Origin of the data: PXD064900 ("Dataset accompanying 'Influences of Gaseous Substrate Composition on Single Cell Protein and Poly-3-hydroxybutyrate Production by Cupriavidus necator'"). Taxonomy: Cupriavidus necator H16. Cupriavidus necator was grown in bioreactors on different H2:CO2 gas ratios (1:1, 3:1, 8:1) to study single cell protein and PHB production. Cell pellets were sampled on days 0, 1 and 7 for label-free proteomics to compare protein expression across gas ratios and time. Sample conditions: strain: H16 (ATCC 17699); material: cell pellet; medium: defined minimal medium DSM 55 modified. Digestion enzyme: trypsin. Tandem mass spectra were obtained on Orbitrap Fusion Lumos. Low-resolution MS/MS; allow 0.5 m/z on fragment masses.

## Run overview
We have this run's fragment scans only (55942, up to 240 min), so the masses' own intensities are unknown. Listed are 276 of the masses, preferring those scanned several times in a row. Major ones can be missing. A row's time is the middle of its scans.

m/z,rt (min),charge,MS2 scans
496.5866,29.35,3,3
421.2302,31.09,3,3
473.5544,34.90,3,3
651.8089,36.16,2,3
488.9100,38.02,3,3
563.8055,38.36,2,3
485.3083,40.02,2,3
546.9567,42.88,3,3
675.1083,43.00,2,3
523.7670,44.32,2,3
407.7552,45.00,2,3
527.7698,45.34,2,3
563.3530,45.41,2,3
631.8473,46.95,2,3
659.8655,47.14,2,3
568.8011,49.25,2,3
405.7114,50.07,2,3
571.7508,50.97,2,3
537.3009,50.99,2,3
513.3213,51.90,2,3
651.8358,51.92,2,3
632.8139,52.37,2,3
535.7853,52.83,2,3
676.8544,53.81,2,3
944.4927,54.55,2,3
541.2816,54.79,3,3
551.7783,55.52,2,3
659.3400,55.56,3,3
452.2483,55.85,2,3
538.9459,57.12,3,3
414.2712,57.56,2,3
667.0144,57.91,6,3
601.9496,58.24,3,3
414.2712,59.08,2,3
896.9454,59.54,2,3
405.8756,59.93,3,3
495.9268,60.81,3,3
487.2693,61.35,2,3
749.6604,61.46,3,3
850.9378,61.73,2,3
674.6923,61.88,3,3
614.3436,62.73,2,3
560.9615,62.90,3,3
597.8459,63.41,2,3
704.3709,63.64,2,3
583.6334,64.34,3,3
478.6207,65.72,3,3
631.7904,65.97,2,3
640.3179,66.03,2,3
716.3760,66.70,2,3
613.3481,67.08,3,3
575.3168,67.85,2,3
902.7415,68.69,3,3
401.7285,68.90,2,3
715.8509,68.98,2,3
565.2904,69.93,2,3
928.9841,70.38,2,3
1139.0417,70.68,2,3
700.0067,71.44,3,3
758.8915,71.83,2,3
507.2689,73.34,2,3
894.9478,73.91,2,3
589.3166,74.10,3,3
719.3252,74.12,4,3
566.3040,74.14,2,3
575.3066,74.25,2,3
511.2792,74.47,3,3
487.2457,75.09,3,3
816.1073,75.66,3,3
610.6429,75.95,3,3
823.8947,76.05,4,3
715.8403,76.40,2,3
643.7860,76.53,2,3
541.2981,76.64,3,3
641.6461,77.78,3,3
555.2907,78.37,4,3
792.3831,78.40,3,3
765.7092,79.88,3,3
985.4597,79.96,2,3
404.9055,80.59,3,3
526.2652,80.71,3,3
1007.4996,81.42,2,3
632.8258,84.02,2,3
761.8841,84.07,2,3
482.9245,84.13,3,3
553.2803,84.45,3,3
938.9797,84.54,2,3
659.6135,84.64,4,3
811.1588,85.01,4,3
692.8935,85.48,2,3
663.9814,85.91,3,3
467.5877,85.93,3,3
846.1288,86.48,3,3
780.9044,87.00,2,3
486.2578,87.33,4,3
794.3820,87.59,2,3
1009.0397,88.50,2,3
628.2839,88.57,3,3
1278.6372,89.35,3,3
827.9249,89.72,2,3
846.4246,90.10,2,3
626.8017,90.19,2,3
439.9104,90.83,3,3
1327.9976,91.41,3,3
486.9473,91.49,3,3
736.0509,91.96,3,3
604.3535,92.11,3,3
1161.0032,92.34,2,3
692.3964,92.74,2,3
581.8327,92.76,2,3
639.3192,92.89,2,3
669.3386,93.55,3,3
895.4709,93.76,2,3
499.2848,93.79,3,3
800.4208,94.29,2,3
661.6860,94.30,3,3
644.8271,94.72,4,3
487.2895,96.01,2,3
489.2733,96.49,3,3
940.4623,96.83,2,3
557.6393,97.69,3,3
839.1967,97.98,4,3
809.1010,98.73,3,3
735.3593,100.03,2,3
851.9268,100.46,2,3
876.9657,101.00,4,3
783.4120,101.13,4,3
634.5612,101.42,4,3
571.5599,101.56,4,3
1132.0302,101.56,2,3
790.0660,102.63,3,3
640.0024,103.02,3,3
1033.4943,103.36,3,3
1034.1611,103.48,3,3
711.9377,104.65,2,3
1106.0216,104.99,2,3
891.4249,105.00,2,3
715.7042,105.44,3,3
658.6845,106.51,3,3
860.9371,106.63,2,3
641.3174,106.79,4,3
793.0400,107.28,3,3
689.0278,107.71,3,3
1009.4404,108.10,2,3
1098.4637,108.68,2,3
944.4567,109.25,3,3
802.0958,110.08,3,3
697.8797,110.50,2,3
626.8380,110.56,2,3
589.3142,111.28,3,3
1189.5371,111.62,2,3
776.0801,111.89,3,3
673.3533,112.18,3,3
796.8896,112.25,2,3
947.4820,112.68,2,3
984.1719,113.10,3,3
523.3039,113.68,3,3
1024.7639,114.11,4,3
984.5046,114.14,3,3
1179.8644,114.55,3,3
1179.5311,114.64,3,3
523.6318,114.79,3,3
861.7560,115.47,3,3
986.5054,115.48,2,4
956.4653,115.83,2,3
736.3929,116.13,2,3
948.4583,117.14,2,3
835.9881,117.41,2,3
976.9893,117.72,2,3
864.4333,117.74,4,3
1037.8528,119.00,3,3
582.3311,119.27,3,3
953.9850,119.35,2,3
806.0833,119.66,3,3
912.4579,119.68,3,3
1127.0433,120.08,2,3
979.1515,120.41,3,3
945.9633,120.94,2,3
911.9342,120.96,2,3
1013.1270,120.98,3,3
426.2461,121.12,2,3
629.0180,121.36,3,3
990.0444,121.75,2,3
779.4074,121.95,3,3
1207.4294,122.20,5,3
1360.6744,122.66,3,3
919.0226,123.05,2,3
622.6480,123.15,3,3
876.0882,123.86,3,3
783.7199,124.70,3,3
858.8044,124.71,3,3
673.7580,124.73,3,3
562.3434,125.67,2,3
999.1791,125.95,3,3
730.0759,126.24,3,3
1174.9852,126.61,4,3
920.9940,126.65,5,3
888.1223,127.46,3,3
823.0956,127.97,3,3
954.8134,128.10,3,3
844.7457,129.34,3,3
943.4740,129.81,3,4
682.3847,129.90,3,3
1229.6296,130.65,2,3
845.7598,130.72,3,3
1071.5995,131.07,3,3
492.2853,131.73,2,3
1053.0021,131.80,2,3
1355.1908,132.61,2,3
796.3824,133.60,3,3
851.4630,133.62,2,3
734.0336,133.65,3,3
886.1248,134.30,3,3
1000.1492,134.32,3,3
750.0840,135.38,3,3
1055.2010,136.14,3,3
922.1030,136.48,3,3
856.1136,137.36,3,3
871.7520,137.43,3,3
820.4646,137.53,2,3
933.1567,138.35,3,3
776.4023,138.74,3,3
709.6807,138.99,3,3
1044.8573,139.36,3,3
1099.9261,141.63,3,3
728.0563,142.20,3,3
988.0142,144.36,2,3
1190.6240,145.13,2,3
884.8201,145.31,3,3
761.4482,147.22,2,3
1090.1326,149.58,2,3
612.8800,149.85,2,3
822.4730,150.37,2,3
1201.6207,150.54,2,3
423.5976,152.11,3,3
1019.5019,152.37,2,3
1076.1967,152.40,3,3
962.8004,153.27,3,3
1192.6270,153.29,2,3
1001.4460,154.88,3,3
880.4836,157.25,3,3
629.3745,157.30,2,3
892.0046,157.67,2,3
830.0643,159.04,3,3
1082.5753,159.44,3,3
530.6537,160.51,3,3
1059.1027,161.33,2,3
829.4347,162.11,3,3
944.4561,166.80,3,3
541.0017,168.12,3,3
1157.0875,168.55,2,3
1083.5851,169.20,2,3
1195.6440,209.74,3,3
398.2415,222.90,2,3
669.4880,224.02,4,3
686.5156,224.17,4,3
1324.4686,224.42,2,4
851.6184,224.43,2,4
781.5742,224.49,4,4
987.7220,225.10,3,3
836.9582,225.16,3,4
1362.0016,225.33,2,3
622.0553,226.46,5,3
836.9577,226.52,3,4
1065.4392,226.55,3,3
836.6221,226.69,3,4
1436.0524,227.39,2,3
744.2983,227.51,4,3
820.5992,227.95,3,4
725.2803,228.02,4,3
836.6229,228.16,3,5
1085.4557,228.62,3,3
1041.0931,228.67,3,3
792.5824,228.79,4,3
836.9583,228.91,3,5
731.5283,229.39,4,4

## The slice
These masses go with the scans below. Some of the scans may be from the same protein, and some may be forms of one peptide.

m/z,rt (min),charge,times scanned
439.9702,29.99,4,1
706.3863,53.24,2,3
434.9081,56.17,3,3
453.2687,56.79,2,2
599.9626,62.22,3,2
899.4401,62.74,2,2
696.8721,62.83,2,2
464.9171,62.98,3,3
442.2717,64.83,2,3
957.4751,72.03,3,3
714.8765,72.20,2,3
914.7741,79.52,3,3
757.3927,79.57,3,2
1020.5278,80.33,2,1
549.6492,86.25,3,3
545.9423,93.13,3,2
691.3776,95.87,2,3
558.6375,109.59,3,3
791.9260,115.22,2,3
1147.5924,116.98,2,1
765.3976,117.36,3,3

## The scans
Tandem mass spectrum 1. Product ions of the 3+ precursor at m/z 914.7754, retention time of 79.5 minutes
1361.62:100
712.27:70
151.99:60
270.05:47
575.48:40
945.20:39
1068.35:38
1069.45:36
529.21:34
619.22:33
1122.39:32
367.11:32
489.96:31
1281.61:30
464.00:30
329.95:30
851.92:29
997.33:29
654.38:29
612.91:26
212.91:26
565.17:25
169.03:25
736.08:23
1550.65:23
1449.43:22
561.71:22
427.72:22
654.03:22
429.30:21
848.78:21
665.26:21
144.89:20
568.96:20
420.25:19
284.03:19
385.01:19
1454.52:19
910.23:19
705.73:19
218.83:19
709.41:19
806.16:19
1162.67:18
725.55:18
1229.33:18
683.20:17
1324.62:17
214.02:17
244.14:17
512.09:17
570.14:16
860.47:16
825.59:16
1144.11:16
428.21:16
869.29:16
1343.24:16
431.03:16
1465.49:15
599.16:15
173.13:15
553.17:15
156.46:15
Annotated peaks:
ion	m/z
y4	385.01
y10	997.33
b12	1122.39
b12^2	561.71
b15	1361.62
y3-H2O	270.05
y4-H2O	367.11
b7-H2O	619.22
Top candidate: AKPATPAATPDTPAAPDATPDSPDTPATP, 0.60; else other, 0.40

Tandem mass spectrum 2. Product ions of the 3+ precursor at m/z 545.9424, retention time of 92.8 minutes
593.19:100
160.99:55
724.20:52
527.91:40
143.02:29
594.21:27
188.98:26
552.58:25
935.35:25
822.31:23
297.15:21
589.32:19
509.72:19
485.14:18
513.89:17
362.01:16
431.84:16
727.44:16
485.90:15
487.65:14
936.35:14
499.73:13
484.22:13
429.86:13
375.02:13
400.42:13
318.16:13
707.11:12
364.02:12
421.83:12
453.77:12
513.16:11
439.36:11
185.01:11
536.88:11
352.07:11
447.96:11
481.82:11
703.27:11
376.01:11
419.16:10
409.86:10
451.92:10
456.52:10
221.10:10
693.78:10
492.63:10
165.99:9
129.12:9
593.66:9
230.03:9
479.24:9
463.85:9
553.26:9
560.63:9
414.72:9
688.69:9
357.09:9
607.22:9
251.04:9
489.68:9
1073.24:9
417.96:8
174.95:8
Annotated peaks:
ion	m/z
y1	174.95
y5	593.19
y7	822.31
y8	935.35
y9^2	536.88
y12^2	724.20
b2	188.98
y6-H2O	703.27
y9-H2O^2	527.91
a2	160.99
y8 isotope	936.35
Top candidate: STFDLHLTQPGTYR, 0.99

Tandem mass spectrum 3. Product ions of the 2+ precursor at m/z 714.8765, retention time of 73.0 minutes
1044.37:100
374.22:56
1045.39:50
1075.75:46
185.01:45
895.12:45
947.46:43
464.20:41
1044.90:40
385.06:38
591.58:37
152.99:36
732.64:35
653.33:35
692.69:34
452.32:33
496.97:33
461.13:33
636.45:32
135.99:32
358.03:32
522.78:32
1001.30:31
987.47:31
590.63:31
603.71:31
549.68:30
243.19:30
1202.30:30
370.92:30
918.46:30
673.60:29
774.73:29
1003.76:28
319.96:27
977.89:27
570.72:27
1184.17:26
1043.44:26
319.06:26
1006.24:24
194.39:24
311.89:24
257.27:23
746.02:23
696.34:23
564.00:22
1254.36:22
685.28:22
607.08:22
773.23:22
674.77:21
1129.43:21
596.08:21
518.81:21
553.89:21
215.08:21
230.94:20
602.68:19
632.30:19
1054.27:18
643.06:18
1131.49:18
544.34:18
Annotated peaks:
ion	m/z
y3	374.22
y4	461.13
y7	732.64
y9	947.46
y10	1044.37
y10^2	522.78
b4	385.06
b13	1254.36
b5-H2O	464.20
Top candidate: GDVLPTNSALSAQR, 0.90

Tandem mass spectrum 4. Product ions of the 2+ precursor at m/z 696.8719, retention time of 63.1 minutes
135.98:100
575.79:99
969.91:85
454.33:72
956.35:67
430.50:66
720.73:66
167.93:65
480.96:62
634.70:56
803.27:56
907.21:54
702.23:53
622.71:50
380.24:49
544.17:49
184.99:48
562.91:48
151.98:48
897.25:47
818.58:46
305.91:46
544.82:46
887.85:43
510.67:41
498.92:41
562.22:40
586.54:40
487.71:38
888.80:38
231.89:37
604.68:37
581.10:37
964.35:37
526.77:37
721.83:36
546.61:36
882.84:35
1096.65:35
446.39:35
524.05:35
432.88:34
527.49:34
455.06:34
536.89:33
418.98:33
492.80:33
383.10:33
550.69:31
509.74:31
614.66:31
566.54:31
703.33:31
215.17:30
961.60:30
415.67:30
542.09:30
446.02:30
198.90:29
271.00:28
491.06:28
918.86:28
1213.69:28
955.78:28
Annotated peaks:
ion	m/z
y4	446.39
y7	702.23
y8	803.27
y11^2	575.79
a2	215.17
y7 isotope	703.33
Top candidate: IESFITAGKPSDK, 0.90

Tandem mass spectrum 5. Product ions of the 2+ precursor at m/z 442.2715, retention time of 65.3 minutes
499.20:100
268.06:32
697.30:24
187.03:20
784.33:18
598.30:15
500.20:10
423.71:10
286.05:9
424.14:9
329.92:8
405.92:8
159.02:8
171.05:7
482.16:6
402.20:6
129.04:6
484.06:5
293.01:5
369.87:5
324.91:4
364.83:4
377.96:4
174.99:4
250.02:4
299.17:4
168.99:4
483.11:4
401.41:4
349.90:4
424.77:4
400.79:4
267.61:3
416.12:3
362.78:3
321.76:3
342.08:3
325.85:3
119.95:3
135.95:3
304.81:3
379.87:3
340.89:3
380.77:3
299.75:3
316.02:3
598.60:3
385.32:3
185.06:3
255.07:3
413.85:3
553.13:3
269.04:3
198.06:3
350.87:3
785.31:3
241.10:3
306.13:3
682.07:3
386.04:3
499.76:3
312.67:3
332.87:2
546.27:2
Annotated peaks:
ion	m/z
y1	174.99
y4	402.20
y5	499.20
y6	598.30
y7	697.30
y8	784.33
b2	187.03
b3	286.05
b2-H2O	168.99
b3-H2O	268.06
a2	159.02
y8 isotope	785.31
Top candidate: VSVVPGGIR, 0.99

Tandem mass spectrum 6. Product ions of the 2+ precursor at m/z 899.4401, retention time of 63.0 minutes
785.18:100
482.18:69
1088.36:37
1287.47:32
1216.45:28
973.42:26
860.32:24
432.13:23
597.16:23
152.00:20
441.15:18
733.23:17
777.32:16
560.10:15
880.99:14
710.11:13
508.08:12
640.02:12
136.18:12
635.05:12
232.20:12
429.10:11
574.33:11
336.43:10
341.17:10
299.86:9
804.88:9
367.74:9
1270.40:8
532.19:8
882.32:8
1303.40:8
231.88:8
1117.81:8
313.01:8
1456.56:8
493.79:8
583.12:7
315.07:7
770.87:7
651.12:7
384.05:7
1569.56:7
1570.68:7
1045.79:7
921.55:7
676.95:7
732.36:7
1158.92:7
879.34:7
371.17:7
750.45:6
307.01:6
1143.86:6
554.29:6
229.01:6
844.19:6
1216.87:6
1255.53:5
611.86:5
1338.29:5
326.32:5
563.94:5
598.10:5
Annotated peaks:
ion	m/z
y2	232.20
y4	432.13
y5	560.10
y7	732.36
y8	860.32
y9	973.42
y10	1088.36
y11	1216.45
y12	1287.47
y15	1569.56
y15^2	785.18
b2	229.01
b7	710.11
y12-NH3	1270.40
a6	554.29
y15 isotope	1570.68
Top candidate: EVPANAQDLQATQAEGR, 0.99

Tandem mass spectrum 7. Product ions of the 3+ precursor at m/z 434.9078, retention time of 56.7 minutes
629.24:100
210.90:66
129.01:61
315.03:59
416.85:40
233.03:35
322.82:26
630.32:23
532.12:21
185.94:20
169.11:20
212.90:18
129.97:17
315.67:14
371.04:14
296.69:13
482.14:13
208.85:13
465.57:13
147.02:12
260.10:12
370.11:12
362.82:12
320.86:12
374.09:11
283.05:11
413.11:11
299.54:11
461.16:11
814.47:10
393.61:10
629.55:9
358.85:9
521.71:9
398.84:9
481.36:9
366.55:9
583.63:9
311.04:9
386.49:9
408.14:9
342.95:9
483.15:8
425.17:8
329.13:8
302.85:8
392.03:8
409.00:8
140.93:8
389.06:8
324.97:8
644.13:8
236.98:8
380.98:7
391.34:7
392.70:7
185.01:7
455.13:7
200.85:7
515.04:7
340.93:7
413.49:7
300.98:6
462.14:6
Annotated peaks:
ion	m/z
y1	147.02
y2	260.10
y4	461.16
y5	532.12
y6	629.24
y6^2	315.03
y8	814.47
y8^2	408.14
y10^2	521.71
y1-H2O	129.01
a2	233.03
y3 or b3	374.09
Top candidate: M(+15.99)LLDGKPASNLK, 0.99

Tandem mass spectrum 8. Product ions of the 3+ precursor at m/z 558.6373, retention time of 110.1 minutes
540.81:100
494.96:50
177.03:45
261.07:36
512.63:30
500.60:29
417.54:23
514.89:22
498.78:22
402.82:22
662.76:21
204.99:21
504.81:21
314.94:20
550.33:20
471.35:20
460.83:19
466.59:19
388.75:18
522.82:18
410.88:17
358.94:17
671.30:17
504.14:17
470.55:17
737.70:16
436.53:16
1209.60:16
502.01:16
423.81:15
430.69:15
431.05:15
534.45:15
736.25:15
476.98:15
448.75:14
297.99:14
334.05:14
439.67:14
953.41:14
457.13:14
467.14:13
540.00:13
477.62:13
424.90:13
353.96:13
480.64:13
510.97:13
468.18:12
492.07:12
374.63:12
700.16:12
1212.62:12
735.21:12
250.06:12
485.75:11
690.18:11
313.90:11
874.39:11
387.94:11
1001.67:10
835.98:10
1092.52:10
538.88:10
Annotated peaks:
ion	m/z
y2	261.07
y9^2	514.89
y10^2	550.33
y11	1212.62
b2	204.99
b3	334.05
a2	177.03
y6-NH3 or y12^2	671.30
Top candidate: GFEQLAALRDQLANK, 0.65; else other, 0.35

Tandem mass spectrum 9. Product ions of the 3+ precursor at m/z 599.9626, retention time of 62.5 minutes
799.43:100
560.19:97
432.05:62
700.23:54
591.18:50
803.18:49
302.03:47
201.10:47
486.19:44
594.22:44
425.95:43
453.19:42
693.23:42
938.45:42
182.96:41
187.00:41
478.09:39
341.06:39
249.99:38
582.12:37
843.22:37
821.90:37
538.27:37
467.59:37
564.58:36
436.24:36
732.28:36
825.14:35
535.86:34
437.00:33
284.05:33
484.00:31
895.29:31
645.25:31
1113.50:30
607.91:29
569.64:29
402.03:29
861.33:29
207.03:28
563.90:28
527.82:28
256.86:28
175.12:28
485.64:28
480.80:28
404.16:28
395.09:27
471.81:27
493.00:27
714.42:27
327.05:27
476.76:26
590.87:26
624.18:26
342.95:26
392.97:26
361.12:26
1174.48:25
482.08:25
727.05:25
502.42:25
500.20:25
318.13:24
Same neutral mass as scan 6, in a different charge state. The peaks in common include that scan's y4, y5 and y7.
Annotated peaks:
ion	m/z
y1	175.12
y3	361.12
y4	432.05
y5	560.19
y7	732.28
b6	582.12
b8	825.14
b9	938.45
b11^2	569.64
b5-H2O	493.00
b8-H2O^2	404.16
a2	201.10
prec-H2O^3	594.22
Top candidate: EVPANAQDLQATQAEGR, 0.99

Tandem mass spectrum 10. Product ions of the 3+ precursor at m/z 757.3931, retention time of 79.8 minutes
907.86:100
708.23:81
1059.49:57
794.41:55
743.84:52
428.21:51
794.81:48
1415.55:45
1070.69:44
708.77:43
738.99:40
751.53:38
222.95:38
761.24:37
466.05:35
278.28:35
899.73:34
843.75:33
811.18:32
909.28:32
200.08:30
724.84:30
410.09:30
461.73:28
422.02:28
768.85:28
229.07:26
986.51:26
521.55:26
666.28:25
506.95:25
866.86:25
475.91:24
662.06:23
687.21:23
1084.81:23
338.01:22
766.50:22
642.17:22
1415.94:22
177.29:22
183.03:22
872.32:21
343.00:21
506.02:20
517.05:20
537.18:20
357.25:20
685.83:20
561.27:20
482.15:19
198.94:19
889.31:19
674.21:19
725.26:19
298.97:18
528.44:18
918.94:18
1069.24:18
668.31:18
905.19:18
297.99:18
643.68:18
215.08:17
Annotated peaks:
ion	m/z
y6	561.27
y8	761.24
y9	889.31
y11	1059.49
y15	1415.55
y15^2	708.23
y16^2	743.84
y17^2	794.41
y18^2	843.75
y19^2	907.86
b2	229.07
b3	343.00
b13^2	642.17
y9-NH3	872.32
b6-NH3	666.28
prec-H2O^3	751.53
Top candidate: LDNLQVTAPDGSAVKAENAATGK, 0.99

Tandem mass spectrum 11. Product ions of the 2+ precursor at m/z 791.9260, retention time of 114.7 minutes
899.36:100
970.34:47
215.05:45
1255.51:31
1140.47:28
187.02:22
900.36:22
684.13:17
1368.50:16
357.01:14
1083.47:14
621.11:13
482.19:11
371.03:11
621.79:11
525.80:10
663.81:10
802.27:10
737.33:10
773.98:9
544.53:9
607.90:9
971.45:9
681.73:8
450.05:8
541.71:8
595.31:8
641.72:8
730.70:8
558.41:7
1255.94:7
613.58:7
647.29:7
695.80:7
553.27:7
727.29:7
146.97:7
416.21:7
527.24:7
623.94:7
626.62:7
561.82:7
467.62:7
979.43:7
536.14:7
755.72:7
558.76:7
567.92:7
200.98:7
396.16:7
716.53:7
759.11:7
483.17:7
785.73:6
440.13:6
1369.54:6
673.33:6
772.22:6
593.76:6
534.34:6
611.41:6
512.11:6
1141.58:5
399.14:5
Annotated peaks:
ion	m/z
y3	416.21
y7	802.27
y8	899.36
y8^2	450.05
y9	970.34
y10	1083.47
y11	1140.47
y12	1255.51
y13	1368.50
b2	215.05
y3-NH3	399.14
b5-H2O	482.19
b6-H2O	595.31
a2	187.02
y8 isotope	900.36
y9 isotope	971.45
y11 isotope	1141.58
y13 isotope	1369.54
Top candidate: TLLDGLAPDEAAQLR, 0.99

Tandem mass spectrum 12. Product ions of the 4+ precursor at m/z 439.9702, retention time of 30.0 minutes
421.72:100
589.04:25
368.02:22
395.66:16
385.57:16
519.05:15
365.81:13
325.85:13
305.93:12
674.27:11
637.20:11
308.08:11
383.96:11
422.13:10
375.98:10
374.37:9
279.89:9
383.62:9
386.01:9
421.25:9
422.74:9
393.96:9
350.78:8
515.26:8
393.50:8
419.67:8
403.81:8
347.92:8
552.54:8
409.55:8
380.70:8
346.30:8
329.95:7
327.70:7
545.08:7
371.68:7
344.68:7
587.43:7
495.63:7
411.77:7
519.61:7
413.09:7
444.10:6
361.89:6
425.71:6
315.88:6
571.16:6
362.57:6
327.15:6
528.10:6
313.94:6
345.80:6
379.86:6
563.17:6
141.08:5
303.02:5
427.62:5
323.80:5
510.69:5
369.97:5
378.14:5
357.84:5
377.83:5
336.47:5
Annotated peaks: none
Top candidate: no peptide assigned

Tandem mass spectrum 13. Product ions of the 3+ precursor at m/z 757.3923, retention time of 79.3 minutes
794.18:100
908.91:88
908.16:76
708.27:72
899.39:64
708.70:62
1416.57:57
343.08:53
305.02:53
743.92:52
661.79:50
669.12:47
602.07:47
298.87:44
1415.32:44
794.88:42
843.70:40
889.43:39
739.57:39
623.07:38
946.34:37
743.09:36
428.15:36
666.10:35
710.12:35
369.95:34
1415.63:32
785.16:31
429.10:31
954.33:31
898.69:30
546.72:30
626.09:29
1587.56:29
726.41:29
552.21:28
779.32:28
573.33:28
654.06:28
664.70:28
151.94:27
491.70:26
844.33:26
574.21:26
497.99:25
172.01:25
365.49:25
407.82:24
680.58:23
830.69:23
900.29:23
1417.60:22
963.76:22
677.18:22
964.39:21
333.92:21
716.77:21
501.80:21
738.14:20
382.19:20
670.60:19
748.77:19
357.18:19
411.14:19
The same precursor as scan 10. Shared peaks include that scan's b3, y9, y15, y15^2, y16^2, y17^2, y18^2 and y19^2.
Annotated peaks:
ion	m/z
y3	305.02
y9	889.43
y13^2	602.07
y15	1415.63
y15^2	708.27
y16^2	743.92
y17	1587.56
y17^2	794.18
y18^2	843.70
y19^2	908.16
y20^2	964.39
b3	343.08
b3^2	172.01
Top candidate: LDNLQVTAPDGSAVKAENAATGK, 0.90

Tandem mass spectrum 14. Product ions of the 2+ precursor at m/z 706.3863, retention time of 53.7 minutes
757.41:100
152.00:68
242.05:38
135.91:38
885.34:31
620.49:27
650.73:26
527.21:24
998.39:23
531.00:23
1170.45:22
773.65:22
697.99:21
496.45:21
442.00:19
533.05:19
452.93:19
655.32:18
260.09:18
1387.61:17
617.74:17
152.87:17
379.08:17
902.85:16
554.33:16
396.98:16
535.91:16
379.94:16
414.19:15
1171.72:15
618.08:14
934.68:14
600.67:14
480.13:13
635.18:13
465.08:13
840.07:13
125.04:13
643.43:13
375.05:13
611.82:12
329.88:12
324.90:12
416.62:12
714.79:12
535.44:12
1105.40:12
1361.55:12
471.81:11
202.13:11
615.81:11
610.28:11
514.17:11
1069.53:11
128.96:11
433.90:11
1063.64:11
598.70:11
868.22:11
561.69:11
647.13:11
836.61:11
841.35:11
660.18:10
Annotated peaks:
ion	m/z
y6	660.18
y7	757.41
y7^2	379.08
y8	885.34
y9	998.39
y10	1069.53
y10^2	535.44
y11	1170.45
b2	242.05
b4	414.19
b5	527.21
b6	655.32
Top candidate: QLTAIQPAQSQAR, 0.99

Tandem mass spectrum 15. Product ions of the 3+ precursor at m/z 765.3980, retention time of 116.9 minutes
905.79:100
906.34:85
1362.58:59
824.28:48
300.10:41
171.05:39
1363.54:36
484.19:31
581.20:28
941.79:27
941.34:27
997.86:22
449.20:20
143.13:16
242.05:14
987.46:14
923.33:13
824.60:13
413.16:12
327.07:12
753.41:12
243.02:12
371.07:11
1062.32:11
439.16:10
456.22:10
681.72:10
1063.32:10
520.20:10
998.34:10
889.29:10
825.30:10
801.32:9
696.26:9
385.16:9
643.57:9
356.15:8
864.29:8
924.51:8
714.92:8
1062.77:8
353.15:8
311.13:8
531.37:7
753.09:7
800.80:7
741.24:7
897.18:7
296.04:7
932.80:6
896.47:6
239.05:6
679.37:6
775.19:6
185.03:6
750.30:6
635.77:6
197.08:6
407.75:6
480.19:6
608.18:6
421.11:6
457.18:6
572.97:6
Annotated peaks:
ion	m/z
y4	480.19
y5	581.20
y6	696.26
y7	753.41
y8	824.28
y9	923.33
y13	1362.58
y13^2	681.72
y14^2	750.30
y15^2	801.32
y17^2	905.79
y18^2	941.79
y19^2	997.86
y20^2	1062.32
b2	171.05
b3	300.10
b4	413.16
b5	484.19
b20^2	987.46
y14-H2O^2	741.24
a2	143.13
a4	385.16
a5	456.22
y9 isotope	924.51
y13 isotope	1363.54
Top candidate: GLELAPITHPNDLVAGDTASFR, 0.99

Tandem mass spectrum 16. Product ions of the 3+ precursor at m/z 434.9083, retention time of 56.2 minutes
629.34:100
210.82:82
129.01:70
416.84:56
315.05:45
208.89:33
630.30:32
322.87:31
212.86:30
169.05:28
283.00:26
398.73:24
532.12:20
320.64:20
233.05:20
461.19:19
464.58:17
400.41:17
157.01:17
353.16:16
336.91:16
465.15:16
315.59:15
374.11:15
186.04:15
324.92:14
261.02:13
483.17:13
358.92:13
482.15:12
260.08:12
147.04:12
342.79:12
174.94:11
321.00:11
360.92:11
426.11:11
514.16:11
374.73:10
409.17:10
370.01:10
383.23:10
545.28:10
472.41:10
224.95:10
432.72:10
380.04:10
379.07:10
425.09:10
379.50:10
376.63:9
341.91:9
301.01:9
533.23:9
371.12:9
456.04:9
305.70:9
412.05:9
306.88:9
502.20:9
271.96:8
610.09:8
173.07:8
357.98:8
The same precursor as scan 7. Shared peaks include scan 7's y1, y2, y4, y6 and y6^2.
Annotated peaks:
ion	m/z
y1	147.04
y2	260.08
y4	461.19
y6	629.34
y6^2	315.05
b2	261.02
y1-H2O	129.01
a2	233.05
y3 or b3	374.11
y9^2 or b9^2	465.15
y6 isotope	630.30
Top candidate: M(+15.99)LLDGKPASNLK, 0.99

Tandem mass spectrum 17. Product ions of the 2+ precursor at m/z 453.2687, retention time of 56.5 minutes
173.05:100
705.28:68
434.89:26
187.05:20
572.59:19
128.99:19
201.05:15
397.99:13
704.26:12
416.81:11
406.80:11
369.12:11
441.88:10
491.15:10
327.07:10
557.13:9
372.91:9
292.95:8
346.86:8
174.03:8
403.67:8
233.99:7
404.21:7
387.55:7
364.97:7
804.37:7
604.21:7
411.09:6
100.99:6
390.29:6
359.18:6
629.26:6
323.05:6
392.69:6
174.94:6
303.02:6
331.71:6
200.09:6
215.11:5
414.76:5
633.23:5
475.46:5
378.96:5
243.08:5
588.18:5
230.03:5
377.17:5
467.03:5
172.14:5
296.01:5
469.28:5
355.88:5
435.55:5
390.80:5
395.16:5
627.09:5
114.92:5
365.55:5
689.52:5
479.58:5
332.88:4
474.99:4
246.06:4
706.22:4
Annotated peaks:
ion	m/z
y2	233.99
y4	404.21
y5	491.15
y5^2	246.06
y6	604.21
y7	705.28
y8	804.37
b2	201.05
y1-H2O	128.99
a2	173.05
y7 isotope	706.22
Top candidate: TVTLSGISK, 0.99

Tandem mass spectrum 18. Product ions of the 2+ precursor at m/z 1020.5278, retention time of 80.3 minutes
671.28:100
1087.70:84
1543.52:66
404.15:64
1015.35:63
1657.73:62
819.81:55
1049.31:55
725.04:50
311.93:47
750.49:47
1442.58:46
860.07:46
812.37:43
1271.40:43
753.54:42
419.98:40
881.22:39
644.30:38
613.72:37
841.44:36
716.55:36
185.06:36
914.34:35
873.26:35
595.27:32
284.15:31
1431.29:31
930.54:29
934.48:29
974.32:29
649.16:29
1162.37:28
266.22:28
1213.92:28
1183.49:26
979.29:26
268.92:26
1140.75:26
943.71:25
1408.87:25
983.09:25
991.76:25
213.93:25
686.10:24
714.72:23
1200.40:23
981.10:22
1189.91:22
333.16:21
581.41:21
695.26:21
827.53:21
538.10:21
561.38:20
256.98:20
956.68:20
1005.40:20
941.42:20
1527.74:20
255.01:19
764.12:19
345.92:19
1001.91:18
Annotated peaks:
ion	m/z
y3	333.16
y4	404.15
y7	671.28
y11	1015.35
y13	1200.40
y14	1271.40
y16	1442.58
y17	1543.52
y18	1657.73
b2	185.06
b3	284.15
b13	1183.49
y10-NH3	941.42
b3-H2O	266.22
a9	812.37
Top candidate: ALVVNTGNANAGTGEPGLASAR, 0.99

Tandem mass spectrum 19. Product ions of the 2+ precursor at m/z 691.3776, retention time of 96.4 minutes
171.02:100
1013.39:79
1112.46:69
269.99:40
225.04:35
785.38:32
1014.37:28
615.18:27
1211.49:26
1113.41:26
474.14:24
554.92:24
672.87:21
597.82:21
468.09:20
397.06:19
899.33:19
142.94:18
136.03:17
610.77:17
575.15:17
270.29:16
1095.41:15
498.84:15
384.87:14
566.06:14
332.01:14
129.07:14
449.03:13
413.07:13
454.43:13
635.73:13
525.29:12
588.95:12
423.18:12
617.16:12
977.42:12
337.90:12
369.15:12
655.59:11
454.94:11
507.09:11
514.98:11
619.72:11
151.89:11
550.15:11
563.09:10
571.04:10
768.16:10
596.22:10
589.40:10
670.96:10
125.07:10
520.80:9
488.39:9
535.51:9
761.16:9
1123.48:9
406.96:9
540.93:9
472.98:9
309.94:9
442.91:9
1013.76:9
Annotated peaks:
ion	m/z
y2	309.94
y3	397.06
y4	468.09
y5	615.18
y7	785.38
y8	899.33
y9	1013.39
y10	1112.46
y11	1211.49
b2	171.02
b3	269.99
b4	369.15
y1-H2O	129.07
y10-NH3	1095.41
a2	142.94
immonium Y	136.03
y10 isotope	1113.41
Top candidate: VAVVNNGLFASYK, 0.99

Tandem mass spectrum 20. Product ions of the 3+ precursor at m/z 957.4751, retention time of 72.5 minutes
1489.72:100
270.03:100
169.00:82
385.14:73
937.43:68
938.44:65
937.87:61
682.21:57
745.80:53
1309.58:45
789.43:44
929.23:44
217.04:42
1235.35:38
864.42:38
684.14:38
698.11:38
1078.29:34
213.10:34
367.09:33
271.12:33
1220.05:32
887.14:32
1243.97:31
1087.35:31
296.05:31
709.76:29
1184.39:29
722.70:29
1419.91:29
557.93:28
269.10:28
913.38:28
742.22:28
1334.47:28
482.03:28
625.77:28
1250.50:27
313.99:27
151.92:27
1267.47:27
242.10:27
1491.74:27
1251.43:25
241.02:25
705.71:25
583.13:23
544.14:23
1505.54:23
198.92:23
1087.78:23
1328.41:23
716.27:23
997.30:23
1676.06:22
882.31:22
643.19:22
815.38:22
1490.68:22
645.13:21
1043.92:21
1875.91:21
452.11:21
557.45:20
Annotated peaks:
ion	m/z
y2	217.04
y4	385.14
y7	698.11
y10	997.30
b4^2	213.10
b13	1250.50
b13^2	625.77
b15^2	709.76
b16	1489.72
b16^2	745.80
b19^2	887.14
b20^2	937.87
b22^2	1043.92
b23^2	1087.35
b26^2	1243.97
y3-H2O	270.03
y4-H2O	367.09
y6-H2O	583.13
y9-H2O	882.31
y13-NH3	1267.47
b13 isotope	1251.43
b16 isotope	1490.68
Top candidate: KAKPATPAATPDTPAAPDATPDSPDTPATP, 0.90

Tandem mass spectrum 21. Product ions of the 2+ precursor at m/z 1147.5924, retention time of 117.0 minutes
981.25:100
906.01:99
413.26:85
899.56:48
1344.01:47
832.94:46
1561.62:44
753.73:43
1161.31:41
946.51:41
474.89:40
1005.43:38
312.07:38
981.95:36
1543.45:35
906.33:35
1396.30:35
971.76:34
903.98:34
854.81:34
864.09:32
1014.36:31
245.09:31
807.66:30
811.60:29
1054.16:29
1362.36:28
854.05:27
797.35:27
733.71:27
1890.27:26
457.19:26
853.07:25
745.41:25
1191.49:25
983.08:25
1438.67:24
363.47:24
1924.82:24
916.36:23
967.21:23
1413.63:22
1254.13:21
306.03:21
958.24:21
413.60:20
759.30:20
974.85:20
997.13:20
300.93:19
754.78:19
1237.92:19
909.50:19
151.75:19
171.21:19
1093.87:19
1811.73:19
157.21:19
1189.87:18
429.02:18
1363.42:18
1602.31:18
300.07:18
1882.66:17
Same neutral mass as scan 15, in a different charge state and at about the same time. The peaks in common include scan 15's b2, b3, b4 and y17^2.
Annotated peaks:
ion	m/z
y17^2	906.01
b2	171.21
b3	300.07
b4	413.26
y1-H2O	157.21
Top candidate: GLELAPITHPNDLVAGDTASFR, 0.90

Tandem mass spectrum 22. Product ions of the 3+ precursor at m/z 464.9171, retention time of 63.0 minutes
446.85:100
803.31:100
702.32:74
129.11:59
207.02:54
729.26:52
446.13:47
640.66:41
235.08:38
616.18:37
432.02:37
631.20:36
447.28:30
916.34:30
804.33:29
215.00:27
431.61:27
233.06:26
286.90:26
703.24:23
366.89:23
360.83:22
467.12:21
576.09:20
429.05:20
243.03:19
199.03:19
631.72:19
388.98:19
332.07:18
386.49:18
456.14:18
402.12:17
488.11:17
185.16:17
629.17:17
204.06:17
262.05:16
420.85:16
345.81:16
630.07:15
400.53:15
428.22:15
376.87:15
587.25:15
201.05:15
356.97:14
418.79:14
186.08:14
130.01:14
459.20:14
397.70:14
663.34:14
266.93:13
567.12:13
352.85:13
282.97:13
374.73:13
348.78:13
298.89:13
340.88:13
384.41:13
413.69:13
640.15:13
Same neutral mass as scan 4, in a different charge state and at about the same time. Shared peaks include that scan's y4, y7 and y8.
Annotated peaks:
ion	m/z
y2	262.05
y4	446.13
y6	631.20
y7	702.32
y7^3	235.08
y8	803.31
y8^2	402.12
y9	916.34
y12^2	640.66
b2	243.03
y3-NH3	332.07
a2	215.00
y7 isotope	703.24
y8 isotope	804.33
Top candidate: IESFITAGKPSDK, 0.99

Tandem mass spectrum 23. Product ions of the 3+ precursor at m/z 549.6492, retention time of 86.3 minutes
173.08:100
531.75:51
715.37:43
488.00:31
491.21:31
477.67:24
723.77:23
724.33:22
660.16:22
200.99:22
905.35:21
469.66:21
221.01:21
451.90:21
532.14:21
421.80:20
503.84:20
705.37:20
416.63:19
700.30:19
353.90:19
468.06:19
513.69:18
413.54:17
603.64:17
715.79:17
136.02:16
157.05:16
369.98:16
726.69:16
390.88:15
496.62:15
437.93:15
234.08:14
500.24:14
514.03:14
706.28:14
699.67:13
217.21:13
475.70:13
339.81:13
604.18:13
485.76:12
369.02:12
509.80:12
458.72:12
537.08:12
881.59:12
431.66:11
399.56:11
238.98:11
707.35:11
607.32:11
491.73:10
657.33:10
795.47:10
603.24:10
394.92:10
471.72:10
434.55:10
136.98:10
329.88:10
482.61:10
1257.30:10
Relative to scan 17, this peptide measures about 741.40 Da heavier. Recurring here: that scan's b2, y2, y5, y6 and y7.
Annotated peaks:
ion	m/z
y2	234.08
y5	491.21
y6	604.18
y7	705.37
y9	905.35
y12^2	603.64
y13^2	660.16
y14^2	723.77
b2	200.99
b9^2	471.72
a2	173.08
y14-NH3^2 or y14-H2O^2	715.37
Top candidate: TVQIDGKTVTLSGISK, 0.99

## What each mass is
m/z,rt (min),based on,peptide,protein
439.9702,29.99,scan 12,unassigned,-
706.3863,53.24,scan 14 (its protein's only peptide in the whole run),QLTAIQPAQSQAR,PHG231 (rests on one peptide)
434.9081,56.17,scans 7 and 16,M(+15.99)LLDGKPASNLK,"ABC-type transporter, periplasmic component (Q0JY90)"
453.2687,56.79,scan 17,TVTLSGISK,argJ
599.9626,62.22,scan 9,EVPANAQDLQATQAEGR,"ABC-type transporter, periplasmic component (Q0JY90)"
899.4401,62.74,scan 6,EVPANAQDLQATQAEGR,"ABC-type transporter, periplasmic component (Q0JY90)"
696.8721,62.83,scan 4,IESFITAGKPSDK,"ABC-type transporter, periplasmic component (Q0JY90)"
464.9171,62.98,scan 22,IESFITAGKPSDK,"ABC-type transporter, periplasmic component (Q0JY90)"
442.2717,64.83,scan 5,VSVVPGGIR,"ABC-type transporter, periplasmic component (Q0JY90)"
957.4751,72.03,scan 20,KAKPATPAATPDTPAAPDATPDSPDTPATP,Activator of osmoprotectant transporter (Q0K2K7)
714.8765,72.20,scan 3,GDVLPTNSALSAQR,ppk2
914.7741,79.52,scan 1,AKPATPAATPDTPAAPDATPDSPDTPATP (uncertain),"Activator of osmoprotectant transporter (Q0K2K7), if the peptide is right"
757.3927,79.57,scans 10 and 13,LDNLQVTAPDGSAVKAENAATGK,"ABC-type transporter, periplasmic component (Q0JY90)"
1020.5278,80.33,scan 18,ALVVNTGNANAGTGEPGLASAR,argJ
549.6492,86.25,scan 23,TVQIDGKTVTLSGISK,argJ
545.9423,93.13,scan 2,STFDLHLTQPGTYR,"ABC-type transporter, periplasmic component (Q0JY90)"
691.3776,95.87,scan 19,VAVVNNGLFASYK,"ABC-type transporter, periplasmic component (Q0JY90)"
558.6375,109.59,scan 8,GFEQLAALRDQLANK (uncertain),"Activator of osmoprotectant transporter (Q0K2K7), if the peptide is right"
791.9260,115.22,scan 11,TLLDGLAPDEAAQLR,ppk2
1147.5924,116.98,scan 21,GLELAPITHPNDLVAGDTASFR,"ABC-type transporter, periplasmic component (Q0JY90)"
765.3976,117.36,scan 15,GLELAPITHPNDLVAGDTASFR,"ABC-type transporter, periplasmic component (Q0JY90)"

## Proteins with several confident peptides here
- Scans 2, 4, 5, 6, 7, 9, 10, 13, 15, 16, 19, 21 and 22: 8 peptides of ABC-type transporter, periplasmic component (H16_B2502, Q0JY90). These scans cover residues 71-93, 96-122, 140-169 and 177-219 of its 279 residues.
- Scans 3 and 11: 2 peptides of ADP/GDP-polyphosphate phosphotransferase (ppk2, Q0KCB8). These scans cover residues 24-37 and 75-89 of its 370 residues.
- Scans 17, 18 and 23: 3 peptides of Arginine biosynthesis bifunctional protein ArgJ (argJ, Q0K6N4). These scans cover residues 76-97 and 167-182 of its 408 residues.